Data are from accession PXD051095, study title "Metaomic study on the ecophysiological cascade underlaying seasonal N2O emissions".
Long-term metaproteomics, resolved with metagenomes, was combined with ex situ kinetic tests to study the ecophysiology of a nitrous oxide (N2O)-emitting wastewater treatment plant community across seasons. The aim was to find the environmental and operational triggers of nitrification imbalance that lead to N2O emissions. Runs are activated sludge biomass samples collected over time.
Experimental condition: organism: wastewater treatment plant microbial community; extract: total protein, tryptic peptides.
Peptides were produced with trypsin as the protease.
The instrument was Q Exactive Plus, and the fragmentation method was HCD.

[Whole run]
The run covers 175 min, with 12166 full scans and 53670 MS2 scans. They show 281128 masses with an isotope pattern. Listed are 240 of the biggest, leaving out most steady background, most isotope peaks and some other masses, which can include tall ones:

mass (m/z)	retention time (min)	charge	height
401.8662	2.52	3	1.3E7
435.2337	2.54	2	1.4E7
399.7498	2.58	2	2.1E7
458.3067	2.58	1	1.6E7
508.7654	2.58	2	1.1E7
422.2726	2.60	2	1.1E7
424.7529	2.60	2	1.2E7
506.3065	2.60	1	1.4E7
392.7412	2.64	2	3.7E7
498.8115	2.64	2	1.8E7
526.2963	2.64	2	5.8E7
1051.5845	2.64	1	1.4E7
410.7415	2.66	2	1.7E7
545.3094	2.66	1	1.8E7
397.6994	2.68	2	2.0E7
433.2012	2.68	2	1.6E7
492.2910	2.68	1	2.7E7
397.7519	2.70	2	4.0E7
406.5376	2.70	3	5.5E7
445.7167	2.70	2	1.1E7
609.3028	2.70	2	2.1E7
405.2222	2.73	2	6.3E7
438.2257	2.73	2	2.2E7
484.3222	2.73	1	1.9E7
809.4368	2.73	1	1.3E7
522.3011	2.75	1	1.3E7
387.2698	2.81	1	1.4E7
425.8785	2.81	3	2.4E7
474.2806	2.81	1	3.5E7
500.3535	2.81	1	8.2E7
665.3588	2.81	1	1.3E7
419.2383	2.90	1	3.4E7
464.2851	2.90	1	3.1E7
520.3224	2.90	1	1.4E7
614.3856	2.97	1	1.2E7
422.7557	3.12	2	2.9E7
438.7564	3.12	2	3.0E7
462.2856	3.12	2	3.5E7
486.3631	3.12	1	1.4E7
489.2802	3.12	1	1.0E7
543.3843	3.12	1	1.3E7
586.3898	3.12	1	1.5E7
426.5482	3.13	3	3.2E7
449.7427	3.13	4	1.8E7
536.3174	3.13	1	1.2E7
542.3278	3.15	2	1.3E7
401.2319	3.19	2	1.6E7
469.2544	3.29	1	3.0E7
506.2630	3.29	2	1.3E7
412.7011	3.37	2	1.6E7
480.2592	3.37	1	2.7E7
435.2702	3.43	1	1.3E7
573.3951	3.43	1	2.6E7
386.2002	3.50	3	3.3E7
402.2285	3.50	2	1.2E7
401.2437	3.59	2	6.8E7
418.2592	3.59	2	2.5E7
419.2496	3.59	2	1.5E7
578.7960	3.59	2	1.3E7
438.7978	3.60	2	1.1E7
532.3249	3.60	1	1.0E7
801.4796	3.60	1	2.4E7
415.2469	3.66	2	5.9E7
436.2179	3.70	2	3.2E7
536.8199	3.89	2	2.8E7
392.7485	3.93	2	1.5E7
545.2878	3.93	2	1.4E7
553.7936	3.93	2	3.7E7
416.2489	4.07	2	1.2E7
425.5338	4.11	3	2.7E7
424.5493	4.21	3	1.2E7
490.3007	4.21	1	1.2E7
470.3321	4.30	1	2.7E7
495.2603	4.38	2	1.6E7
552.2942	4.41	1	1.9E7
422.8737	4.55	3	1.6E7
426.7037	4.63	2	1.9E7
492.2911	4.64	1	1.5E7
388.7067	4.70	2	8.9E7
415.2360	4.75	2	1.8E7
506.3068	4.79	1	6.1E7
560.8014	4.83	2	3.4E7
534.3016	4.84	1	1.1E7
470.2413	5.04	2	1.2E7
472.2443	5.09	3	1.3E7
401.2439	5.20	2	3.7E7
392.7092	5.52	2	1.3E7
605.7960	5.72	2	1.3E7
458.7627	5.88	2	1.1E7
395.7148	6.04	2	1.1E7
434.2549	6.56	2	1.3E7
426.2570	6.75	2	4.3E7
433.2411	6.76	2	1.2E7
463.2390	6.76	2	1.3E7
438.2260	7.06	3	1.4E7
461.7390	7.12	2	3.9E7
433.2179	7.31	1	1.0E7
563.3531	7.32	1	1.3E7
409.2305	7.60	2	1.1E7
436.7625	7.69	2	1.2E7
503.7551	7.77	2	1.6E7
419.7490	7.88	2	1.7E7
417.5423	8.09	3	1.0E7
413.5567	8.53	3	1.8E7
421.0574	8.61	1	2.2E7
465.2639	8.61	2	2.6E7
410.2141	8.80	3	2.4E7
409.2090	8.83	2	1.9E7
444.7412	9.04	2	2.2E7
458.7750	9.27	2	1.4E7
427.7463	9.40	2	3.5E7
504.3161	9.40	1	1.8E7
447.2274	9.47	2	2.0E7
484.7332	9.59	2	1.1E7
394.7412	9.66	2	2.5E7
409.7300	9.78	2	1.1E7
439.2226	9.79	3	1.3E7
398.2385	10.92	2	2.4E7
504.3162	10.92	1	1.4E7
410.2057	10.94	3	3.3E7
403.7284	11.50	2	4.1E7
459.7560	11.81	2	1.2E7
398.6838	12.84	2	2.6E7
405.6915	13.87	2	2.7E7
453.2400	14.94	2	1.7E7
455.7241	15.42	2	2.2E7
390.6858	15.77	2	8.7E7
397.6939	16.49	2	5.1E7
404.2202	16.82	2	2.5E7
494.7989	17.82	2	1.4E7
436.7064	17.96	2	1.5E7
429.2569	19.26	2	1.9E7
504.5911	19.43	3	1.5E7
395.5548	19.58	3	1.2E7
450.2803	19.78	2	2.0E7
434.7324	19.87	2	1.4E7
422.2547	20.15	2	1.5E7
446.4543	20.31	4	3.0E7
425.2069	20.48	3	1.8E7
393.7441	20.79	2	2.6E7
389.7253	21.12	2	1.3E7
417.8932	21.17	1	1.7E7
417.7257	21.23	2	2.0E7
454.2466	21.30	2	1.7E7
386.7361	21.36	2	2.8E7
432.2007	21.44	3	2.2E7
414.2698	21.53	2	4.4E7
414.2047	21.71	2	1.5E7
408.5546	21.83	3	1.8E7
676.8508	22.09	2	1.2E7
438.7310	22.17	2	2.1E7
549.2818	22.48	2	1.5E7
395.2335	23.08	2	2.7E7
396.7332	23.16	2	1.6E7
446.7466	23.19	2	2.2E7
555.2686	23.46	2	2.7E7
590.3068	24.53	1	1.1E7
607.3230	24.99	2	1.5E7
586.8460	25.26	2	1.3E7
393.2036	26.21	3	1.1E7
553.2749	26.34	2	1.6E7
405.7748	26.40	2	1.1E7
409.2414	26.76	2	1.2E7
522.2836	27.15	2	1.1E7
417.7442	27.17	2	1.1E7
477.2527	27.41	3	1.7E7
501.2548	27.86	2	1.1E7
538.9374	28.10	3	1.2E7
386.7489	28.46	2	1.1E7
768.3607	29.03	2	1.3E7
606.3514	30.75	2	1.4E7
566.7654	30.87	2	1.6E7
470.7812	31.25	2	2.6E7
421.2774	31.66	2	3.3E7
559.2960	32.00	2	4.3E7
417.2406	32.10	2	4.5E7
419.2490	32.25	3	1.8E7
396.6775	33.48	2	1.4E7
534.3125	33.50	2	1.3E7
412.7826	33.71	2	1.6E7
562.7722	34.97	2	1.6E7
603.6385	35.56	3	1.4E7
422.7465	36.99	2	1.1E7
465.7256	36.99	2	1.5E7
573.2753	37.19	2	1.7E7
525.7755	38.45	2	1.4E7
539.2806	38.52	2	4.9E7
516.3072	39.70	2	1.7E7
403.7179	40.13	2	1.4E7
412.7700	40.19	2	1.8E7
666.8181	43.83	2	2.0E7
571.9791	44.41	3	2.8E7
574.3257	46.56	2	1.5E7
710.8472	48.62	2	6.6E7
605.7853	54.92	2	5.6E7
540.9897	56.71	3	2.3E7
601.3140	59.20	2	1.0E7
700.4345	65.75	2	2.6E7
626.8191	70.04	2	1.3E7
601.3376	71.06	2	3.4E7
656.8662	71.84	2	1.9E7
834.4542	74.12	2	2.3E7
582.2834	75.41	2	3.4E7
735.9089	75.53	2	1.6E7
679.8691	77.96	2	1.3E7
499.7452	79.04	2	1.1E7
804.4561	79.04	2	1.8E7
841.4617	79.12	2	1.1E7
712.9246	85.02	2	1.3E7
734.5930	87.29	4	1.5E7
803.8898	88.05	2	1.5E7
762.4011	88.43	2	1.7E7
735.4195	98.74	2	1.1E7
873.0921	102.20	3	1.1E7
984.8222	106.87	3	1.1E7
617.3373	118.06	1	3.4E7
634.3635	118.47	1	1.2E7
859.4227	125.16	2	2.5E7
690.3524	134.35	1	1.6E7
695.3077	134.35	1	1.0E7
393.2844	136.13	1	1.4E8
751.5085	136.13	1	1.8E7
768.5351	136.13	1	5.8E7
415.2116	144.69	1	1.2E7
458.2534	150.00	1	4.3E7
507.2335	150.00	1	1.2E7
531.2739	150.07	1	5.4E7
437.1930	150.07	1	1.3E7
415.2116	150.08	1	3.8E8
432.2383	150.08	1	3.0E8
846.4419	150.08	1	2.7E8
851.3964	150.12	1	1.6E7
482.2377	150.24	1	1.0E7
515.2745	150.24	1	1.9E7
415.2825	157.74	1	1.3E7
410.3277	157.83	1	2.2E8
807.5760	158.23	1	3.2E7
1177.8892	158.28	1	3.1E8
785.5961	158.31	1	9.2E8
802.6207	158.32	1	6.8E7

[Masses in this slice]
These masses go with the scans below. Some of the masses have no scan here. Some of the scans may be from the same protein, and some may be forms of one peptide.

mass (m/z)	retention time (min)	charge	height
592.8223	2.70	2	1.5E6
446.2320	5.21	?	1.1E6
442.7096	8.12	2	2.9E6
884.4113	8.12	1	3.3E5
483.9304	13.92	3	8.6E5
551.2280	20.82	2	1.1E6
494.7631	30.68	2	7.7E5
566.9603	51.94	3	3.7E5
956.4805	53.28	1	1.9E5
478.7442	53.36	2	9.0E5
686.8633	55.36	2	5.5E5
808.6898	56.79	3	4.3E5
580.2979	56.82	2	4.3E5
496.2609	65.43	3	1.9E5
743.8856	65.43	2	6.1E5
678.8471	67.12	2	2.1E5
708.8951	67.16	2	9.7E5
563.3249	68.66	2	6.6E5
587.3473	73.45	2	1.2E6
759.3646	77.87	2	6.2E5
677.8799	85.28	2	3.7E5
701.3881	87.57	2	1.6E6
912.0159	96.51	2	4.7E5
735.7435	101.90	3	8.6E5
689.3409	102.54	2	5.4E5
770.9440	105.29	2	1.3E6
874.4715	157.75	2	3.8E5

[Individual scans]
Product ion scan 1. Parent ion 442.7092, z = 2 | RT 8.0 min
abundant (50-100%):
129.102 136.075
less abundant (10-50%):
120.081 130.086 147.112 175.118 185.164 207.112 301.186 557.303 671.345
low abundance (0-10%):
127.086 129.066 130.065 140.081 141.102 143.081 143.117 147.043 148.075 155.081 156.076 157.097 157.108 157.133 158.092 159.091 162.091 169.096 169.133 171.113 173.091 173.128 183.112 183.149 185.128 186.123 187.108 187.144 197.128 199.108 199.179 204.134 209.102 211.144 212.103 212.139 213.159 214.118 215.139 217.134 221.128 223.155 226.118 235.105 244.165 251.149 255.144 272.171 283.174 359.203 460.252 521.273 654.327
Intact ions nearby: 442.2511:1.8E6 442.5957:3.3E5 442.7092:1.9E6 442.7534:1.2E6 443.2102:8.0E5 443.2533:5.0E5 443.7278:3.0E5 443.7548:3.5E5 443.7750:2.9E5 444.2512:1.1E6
Fragment ions:
147.112	y1
204.134	y2
301.186	y3
521.273	y5
235.105	b2
129.102	y1-18
130.086	y1-17
186.123	y2-18
187.108	y2-17
283.174	y3-18
207.112	a2
136.075	imm(Y)
Call: YAEGYPGK
Conf.: 95%

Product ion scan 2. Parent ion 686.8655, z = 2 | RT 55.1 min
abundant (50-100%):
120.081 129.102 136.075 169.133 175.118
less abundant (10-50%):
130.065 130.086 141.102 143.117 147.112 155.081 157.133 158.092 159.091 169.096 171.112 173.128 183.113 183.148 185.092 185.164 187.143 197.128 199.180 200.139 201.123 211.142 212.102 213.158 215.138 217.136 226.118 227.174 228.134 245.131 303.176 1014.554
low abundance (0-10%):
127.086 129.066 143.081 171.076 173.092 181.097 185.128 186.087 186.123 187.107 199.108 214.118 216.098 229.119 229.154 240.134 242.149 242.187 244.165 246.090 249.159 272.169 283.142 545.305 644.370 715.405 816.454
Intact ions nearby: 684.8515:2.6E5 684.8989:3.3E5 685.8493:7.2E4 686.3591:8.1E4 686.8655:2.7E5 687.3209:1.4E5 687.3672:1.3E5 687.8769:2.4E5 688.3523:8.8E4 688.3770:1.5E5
Fragment ions:
175.118	y1
303.176	y2
545.305	y4
644.370	y5
715.405	y6
816.454	y7
1014.554	y9
245.131	b2
158.092	y1-17
217.136	a2
Call: IMNPTTAVLEQR
Conf.: 99%

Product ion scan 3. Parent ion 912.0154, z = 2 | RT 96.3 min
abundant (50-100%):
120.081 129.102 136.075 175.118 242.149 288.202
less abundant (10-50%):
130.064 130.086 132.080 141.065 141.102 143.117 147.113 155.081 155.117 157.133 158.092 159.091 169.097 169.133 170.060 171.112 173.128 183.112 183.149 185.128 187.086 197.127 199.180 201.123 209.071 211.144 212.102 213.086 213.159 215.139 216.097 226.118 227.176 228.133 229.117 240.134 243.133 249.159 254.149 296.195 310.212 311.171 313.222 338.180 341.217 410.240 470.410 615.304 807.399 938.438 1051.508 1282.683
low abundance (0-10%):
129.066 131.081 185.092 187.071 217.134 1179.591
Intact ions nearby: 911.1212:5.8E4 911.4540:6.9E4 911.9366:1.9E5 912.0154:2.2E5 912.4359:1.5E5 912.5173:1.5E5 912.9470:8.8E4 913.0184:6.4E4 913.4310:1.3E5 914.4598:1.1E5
Fragment ions:
175.118	y1
288.202	y2
615.304	y5
1282.683	y12
171.112	b2
242.149	b3
341.217	b4
158.092	y1-17
143.117	a2
313.222	a4
228.133	internal GAV
Call: LGAVLSPATTLLAPDDLR
Conf.: 70%

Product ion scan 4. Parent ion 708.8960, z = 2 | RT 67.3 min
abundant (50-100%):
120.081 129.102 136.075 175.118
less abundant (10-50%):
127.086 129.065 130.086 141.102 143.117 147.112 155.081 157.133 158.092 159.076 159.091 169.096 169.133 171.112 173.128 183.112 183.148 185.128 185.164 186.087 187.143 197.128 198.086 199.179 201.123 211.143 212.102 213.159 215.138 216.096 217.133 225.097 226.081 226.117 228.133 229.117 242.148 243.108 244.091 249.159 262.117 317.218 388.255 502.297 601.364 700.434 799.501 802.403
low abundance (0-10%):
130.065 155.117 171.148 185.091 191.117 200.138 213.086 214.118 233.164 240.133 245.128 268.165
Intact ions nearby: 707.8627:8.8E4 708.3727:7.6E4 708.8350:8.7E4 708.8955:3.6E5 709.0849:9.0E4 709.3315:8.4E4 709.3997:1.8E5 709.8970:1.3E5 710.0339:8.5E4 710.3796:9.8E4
Fragment ions:
147.112	y1
317.218	y3
388.255	y4
502.297	y5
601.364	y6
700.434	y7
799.501	y8
229.117	b2
129.102	y1-18
130.086	y1-17
201.123	a2
242.148	internal AGL
243.108	internal NAG
120.081	imm(F)
Call: IDQNFVVVNAGLK
Conf.: 99%

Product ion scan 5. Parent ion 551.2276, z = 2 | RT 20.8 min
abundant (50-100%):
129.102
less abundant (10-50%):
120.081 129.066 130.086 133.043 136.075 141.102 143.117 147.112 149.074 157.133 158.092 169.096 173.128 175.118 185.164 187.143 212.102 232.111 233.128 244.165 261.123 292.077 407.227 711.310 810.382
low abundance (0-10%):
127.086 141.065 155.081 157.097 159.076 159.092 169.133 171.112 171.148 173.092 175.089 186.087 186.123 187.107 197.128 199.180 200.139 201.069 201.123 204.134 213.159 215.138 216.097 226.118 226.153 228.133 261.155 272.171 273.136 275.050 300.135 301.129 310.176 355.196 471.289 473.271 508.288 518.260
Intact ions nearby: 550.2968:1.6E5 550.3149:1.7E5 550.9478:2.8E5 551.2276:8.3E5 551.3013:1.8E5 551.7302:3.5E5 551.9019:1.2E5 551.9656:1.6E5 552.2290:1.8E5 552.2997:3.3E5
Fragment ions:
147.112	y1
310.176	y2
407.227	y3
711.310	y6
810.382	y7
292.077	b2
129.102	y1-18
130.086	y1-17
133.043	imm(C(cam))
136.075	imm(Y)
Call: MC[Carbamidomethyl]VSGC[Carbamidomethyl]PYK
Conf.: 99%

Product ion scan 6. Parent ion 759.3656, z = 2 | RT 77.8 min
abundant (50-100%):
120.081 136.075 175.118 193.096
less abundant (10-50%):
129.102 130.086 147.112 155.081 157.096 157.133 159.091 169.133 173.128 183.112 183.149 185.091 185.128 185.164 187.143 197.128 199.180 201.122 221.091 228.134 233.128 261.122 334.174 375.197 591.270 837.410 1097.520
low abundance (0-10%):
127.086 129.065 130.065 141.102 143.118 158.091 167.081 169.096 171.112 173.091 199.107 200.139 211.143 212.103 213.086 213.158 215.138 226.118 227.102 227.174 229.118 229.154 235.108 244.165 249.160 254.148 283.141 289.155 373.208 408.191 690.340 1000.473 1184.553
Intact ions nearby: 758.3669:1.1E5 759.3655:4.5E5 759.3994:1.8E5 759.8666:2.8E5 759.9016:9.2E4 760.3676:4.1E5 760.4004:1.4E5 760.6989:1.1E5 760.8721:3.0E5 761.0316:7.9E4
Fragment ions:
175.118	y1
375.197	y3
591.270	y5
690.340	y6
837.410	y7
1000.473	y8
1097.520	y9
1184.553	y10
221.091	b2
334.174	b3
158.091	y1-17
193.096	a2
157.096	internal SP-28
167.081	internal SP-18
173.128	internal IS-28
183.112	internal IS-18
185.091	internal SP
201.122	internal IS
233.128	internal PY-28
261.122	internal PY
408.191	internal PYF
120.081	imm(F)
136.075	imm(Y)
Call: GYISPYFVTN[Deamidated]AER
Conf.: 98%

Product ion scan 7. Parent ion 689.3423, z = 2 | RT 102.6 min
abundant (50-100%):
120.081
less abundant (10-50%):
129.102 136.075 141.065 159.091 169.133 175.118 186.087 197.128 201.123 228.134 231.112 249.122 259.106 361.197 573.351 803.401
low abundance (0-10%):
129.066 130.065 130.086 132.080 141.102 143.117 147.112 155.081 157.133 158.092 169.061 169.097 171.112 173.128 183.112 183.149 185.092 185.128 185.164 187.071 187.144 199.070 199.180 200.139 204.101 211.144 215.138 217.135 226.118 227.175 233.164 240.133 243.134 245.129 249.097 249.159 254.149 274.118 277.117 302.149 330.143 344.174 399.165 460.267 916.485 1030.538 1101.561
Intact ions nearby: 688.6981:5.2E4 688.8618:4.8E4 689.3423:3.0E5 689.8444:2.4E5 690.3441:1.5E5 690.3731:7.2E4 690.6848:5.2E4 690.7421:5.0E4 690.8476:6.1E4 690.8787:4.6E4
Fragment ions:
175.118	y1
361.197	y2
460.267	y3
573.351	y4
803.401	y6
916.485	y7
1030.538	y8
1101.561	y9
277.117	b2
158.092	y1-17
344.174	y2-17
259.106	b2-18
330.143	b3-18
249.122	a2
186.087	internal AN
200.139	internal NL-28
228.134	internal NL
120.081	imm(F)
159.091	imm(W)
Call: EFANLDDLVWR
Conf.: 99%

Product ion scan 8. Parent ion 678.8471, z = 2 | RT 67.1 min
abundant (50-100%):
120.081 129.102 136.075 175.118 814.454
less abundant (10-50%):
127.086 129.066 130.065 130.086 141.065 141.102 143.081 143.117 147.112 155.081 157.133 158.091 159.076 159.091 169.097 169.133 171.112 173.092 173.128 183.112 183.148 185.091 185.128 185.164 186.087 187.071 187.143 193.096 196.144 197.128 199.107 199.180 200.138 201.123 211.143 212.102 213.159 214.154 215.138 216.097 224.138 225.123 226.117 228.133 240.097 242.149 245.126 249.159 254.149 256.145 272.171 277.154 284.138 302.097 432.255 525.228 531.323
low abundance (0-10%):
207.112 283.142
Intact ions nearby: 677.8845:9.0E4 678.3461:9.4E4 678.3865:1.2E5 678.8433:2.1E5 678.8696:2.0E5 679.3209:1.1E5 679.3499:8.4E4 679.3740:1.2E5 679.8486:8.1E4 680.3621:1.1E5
Fragment ions:
175.118	y1
432.255	y4
531.323	y5
814.454	y7
242.149	b2
158.091	y1-17
245.126	y2-17
224.138	b2-18
225.123	b2-17
525.228	b5-18
214.154	a2
302.097	internal GED
159.091	imm(W)
Call: QLGEDPWVGISR
Conf.: 90%

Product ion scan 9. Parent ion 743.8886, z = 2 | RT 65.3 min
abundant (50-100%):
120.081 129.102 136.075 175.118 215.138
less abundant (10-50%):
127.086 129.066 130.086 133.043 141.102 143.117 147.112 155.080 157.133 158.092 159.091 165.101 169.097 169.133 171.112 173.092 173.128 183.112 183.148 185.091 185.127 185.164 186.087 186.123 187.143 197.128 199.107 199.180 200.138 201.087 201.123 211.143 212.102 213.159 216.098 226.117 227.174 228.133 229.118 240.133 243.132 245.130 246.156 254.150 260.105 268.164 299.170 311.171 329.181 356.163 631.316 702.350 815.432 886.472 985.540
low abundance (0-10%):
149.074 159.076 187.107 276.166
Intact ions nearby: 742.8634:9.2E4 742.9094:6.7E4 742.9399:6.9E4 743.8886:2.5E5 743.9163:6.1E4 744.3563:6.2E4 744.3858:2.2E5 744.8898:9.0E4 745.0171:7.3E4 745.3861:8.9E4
Fragment ions:
175.118	y1
246.156	y2
631.316	y6
702.350	y7
815.432	y8
886.472	y9
985.540	y10
243.132	b2
158.092	y1-17
356.163	b3-18
215.138	a2
299.170	internal QVA
Call: EIMQVALAQAGEAR
Conf.: 99%

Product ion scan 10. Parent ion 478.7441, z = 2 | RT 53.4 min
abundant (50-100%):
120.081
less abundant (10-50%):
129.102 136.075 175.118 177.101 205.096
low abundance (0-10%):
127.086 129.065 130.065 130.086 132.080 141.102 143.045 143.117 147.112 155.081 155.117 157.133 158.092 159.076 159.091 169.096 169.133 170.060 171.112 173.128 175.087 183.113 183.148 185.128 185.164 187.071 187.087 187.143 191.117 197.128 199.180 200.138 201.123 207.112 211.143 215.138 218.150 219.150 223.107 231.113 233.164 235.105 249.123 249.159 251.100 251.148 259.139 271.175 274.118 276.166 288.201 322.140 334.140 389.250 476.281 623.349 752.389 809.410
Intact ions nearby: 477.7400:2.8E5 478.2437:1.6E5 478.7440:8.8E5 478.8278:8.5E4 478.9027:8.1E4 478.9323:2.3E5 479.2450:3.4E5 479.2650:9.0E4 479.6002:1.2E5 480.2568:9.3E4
Fragment ions:
175.118	y1
276.166	y2
389.250	y3
476.281	y4
623.349	y5
752.389	y6
809.410	y7
205.096	b2
334.140	b3
158.092	y1-17
259.139	y2-17
187.087	b2-18
177.101	a2
159.076	internal GE-28
173.128	internal SL-28
183.113	internal SL-18
187.071	internal GE
187.143	internal LT-28
197.128	internal LT-18
201.123	internal SL
207.112	internal FS-28
215.138	internal LT
235.105	internal FS
120.081	imm(F)
Call: FGEFSLTR
Conf.: 99%

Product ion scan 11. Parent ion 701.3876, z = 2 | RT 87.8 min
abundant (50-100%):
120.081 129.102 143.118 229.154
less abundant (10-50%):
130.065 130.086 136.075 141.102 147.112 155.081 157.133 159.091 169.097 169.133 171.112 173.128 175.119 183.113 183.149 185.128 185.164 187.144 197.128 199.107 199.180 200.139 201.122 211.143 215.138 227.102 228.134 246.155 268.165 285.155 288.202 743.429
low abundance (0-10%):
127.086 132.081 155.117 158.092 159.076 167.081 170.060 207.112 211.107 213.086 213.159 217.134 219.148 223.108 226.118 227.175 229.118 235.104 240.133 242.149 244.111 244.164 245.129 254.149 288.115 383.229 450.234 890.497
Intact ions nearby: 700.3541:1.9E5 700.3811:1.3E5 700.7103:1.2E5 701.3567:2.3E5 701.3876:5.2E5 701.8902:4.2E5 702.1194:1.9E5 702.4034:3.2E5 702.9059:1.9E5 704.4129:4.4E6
Fragment ions:
147.112	y1
743.429	y7
890.497	y8
171.112	b2
285.155	b3
129.102	y1-18
130.086	y1-17
229.154	y2-17
143.118	a2
120.081	imm(F)
Call: GLNLNFPLSEAVK
Conf.: 90%

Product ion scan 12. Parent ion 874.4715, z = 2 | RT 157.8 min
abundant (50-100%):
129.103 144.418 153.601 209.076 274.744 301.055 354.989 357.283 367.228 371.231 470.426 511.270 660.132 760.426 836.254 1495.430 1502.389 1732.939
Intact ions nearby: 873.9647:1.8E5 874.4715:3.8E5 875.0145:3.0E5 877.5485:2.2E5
Fragment ions:
760.426	y7
371.231	b4
129.103	a2
Call: VGTLTRAQC[Carbamidomethyl]EAIATQK via the M+1 peak
Conf.: 45%

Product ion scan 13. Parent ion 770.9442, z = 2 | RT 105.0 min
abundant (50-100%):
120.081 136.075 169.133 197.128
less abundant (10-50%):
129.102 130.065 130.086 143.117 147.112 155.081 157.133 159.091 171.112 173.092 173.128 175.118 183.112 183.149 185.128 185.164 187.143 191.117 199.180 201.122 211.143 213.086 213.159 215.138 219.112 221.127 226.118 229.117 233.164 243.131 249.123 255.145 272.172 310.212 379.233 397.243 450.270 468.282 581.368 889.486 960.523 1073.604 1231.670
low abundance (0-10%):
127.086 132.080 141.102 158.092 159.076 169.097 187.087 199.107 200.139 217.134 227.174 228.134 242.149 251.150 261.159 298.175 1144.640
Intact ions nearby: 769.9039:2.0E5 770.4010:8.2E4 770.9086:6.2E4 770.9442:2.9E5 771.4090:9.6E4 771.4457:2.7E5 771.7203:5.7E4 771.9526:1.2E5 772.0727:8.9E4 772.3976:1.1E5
Fragment ions:
147.112	y1
889.486	y8
960.523	y9
1073.604	y10
201.122	b2
468.282	b5
581.368	b6
129.102	y1-18
130.086	y1-17
183.112	b2-18
450.270	b5-18
173.128	a2
Call: LSAPVLAQELTGTLK
Conf.: 70%

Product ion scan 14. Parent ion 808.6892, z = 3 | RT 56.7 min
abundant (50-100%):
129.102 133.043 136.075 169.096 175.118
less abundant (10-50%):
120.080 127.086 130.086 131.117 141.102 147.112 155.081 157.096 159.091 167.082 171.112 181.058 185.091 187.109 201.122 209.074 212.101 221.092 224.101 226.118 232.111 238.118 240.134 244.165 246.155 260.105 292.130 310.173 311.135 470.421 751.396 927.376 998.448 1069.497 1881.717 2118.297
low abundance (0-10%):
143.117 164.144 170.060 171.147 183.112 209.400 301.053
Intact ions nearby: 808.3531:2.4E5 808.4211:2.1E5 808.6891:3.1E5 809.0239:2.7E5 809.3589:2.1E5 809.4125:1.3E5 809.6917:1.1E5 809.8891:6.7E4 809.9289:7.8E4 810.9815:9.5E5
Fragment ions:
147.112	y1
310.173	y2
751.396	y7
998.448	y9
1069.497	y10
927.376	b7
129.102	y1-18
130.086	y1-17
133.043	imm(C(cam))
136.075	imm(Y)
Call: LC[Carbamidomethyl]EHC[Carbamidomethyl]LNPAC[Carbamidomethyl]VASC[Carbamidomethyl]PSGSIYK via the M+1 peak
Conf.: 90%

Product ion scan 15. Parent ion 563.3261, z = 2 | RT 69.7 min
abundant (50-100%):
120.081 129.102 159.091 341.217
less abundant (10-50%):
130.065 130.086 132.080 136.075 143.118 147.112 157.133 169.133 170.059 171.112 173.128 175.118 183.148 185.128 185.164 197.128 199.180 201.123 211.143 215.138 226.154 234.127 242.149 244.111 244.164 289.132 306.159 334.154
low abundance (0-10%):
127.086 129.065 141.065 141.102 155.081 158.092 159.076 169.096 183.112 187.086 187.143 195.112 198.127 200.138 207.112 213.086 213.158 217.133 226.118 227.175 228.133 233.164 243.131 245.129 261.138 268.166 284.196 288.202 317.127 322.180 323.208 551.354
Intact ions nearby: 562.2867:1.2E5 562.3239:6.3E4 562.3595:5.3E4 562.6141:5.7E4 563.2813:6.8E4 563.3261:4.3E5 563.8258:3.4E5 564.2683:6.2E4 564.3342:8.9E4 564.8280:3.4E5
Fragment ions:
147.112	y1
244.164	y2
341.217	y3
551.354	y5
334.154	b2
129.102	y1-18
130.086	y1-17
226.154	y2-18
323.208	y3-18
306.159	a2
120.081	imm(F)
159.091	imm(W)
Call: WFLQPIPPK
Conf.: 98%

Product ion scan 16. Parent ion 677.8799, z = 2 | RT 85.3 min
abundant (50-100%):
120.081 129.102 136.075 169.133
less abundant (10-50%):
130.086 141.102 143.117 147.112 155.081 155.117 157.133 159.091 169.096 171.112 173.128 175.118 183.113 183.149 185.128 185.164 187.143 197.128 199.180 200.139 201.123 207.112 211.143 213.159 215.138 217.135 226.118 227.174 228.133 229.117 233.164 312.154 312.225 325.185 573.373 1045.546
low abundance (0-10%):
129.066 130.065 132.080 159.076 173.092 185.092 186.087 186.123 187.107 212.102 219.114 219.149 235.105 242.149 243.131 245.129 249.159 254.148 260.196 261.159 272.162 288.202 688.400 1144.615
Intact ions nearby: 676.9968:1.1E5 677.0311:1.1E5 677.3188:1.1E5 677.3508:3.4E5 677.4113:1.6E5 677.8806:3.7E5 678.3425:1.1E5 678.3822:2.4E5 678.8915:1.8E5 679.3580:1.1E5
Fragment ions:
175.118	y1
288.202	y2
573.373	y5
688.400	y6
1045.546	y9
1144.615	y10
211.143	b2
183.149	a2
Call: LPVDEIDLATLR
Conf.: 90%

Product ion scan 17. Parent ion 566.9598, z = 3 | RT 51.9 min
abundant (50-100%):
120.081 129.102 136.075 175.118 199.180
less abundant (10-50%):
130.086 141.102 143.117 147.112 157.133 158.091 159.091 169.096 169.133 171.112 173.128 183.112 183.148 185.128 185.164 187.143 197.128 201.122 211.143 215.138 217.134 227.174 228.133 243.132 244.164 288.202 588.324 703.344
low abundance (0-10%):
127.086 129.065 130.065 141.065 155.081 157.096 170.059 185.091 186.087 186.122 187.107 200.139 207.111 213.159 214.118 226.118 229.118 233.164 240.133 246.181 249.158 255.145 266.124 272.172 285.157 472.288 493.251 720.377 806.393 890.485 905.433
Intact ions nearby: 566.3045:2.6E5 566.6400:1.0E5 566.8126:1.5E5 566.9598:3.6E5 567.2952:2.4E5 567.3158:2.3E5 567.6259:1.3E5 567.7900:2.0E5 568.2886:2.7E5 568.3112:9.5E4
Fragment ions:
175.118	y1
588.324	y4
703.344	y5
266.124	b2
493.251	b5
720.377	b7
158.091	y1-17
136.075	imm(Y)
Call: HQAVGLNYIDIYHR
Conf.: 90%

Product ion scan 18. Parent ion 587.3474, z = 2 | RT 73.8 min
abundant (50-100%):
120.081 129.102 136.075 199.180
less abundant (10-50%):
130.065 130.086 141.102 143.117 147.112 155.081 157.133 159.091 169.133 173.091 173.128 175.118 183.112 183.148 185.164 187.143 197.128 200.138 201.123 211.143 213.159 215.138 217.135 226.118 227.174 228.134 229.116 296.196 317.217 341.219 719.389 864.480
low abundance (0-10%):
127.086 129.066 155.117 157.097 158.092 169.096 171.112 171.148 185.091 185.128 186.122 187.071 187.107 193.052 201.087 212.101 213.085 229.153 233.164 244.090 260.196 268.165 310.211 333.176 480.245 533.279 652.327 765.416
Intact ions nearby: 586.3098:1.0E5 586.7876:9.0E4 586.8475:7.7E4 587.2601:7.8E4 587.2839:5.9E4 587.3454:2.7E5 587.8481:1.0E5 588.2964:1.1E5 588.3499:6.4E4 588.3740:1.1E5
Fragment ions:
147.112	y1
333.176	y3
480.245	y4
652.327	y6
765.416	y7
864.480	y8
211.143	b2
310.211	b3
129.102	y1-18
130.086	y1-17
183.148	a2
296.196	internal PVV
120.081	imm(F)
Call: IPVVITAFADK
Conf.: 99%

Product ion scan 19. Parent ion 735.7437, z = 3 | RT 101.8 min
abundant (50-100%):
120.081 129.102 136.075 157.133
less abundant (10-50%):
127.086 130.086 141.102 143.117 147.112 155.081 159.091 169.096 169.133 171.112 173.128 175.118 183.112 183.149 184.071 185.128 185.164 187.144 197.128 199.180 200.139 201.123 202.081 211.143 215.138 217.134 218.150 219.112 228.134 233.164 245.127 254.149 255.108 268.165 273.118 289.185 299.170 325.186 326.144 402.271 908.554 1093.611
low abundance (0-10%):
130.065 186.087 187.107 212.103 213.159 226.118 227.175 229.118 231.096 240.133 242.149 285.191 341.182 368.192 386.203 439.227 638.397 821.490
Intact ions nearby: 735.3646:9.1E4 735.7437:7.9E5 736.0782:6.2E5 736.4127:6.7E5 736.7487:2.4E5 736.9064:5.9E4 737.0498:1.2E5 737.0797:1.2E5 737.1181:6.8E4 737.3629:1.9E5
Fragment ions:
147.112	y1
218.150	y2
289.185	y3
402.271	y4
638.397	y6
1093.611	y11
185.128	b2
299.170	b3
386.203	b4
129.102	y1-18
130.086	y1-17
200.139	y2-18
201.123	y2-17
368.192	b4-18
439.227	b5-18
157.133	a2
212.103	internal GGP
255.108	internal NSA-18
268.165	internal PGL
273.118	internal NSA
325.186	internal GGPL
120.081	imm(F)
Call: AINSAIFPGLQGGPLMHVIAAK
Conf.: 90%

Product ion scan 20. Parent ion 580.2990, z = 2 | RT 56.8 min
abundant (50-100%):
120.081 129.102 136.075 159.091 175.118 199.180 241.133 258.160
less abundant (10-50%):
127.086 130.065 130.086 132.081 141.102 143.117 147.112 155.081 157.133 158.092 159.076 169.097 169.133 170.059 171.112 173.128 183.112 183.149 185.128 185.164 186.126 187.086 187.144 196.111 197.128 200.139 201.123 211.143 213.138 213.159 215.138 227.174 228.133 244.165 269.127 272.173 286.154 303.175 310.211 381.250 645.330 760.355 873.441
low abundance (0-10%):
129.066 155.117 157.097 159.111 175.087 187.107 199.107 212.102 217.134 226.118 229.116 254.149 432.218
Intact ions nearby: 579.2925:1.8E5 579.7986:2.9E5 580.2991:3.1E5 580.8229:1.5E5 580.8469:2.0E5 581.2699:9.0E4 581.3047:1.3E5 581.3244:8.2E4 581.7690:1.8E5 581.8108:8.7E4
Fragment ions:
175.118	y1
303.175	y2
432.218	y3
873.441	y7
286.154	b2
158.092	y1-17
258.160	a2
159.091	imm(W)
Call: WVDQVVEQR via the M+1 peak
Conf.: 55%

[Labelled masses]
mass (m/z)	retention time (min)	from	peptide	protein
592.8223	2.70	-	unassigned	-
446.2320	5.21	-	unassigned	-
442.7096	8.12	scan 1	YAEGYPGK	glyA2
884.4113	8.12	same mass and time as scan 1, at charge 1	YAEGYPGK	glyA2
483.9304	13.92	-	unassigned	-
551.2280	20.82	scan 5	MC[Carbamidomethyl]VSGC[Carbamidomethyl]PYK	nitrate reductase (quinone) (A0A5S4EML3)
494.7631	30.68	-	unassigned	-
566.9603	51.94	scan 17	HQAVGLNYIDIYHR	Quinone oxidoreductase 1 (A0A080LYT3)
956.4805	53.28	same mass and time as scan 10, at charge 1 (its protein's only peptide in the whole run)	FGEFSLTR	rpsS (rests on one peptide)
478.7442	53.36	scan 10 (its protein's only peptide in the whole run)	FGEFSLTR	rpsS (rests on one peptide)
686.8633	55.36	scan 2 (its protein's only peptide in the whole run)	IMNPTTAVLEQR	O-acetylhomoserine sulfhydrylase (A0A1H2GQS0) (rests on one peptide)
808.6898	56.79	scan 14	LC[Carbamidomethyl]EHC[Carbamidomethyl]LNPAC[Carbamidomethyl]VASC[Carbamidomethyl]PSGSIYK via the M+1 peak	nitrate reductase (quinone) (A0A5S4EML3)
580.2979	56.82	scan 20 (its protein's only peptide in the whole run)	WVDQVVEQR via the M+1 peak (uncertain)	DSBA-like thioredoxin domain-containing protein (R4YVN9), if the peptide is right (rests on one peptide)
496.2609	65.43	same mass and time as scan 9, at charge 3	EIMQVALAQAGEAR	pnp
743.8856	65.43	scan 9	EIMQVALAQAGEAR	pnp
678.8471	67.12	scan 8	QLGEDPWVGISR	30S ribosomal protein S1 (A0ABX1TV81)
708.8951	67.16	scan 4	IDQNFVVVNAGLK	30S ribosomal protein S1 (A0ABX1TV81)
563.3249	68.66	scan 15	WFLQPIPPK	Glutamate/aspartate periplasmic-binding protein (A0A080LTJ0)
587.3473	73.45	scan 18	IPVVITAFADK	rplK
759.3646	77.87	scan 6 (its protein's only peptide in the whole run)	GYISPYFVTN[Deamidated]AER	groL (rests on one peptide)
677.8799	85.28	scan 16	LPVDEIDLATLR	rplO
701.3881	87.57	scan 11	GLNLNFPLSEAVK	Glutamate/aspartate periplasmic-binding protein (A0A080LTJ0)
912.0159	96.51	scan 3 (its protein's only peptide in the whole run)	LGAVLSPATTLLAPDDLR (uncertain)	Acetyl-coenzyme A synthetase (A0A5S4ERJ8), if the peptide is right (rests on one peptide)
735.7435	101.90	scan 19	AINSAIFPGLQGGPLMHVIAAK	glyA2
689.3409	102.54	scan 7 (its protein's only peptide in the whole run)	EFANLDDLVWR	Superoxide dismutase (R4Z5N3) (rests on one peptide)
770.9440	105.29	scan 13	LSAPVLAQELTGTLK (uncertain)	a variant or close relative of Glutamate/aspartate periplasmic-binding protein (A0A080LTJ0), if the peptide is right
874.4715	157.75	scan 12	VGTLTRAQC[Carbamidomethyl]EAIATQK via the M+1 peak (only a guess)	rplK, if the peptide is right

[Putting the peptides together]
- Scans 1 and 19: 2 peptides of Serine hydroxymethyltransferase (glyA2, A0A080M1E0, Candidatus Accumulibacter). These scans cover residues 57-64 and 250-271 of its 421 residues.
- Scans 4 and 8: 2 peptides of 30S ribosomal protein S1 (E4Q23_02305, A0ABX1TV81, Candidatus Accumulibacter). These scans cover residues 37-49 and 267-278 of its 565 residues.
- Scans 5 and 14: 2 peptides of nitrate reductase (quinone) (ACCUM_4067, A0A5S4EML3, Candidatus Accumulibacter). These scans cover residues 185-205 and 224-232 of its 510 residues.
- Scans 11 and 15: 2 peptides of Glutamate/aspartate periplasmic-binding protein (gltI_2, A0A080LTJ0, Candidatus Accumulibacter). These scans cover residues 268-289 of its 301 residues. Scan 13 may belong here too.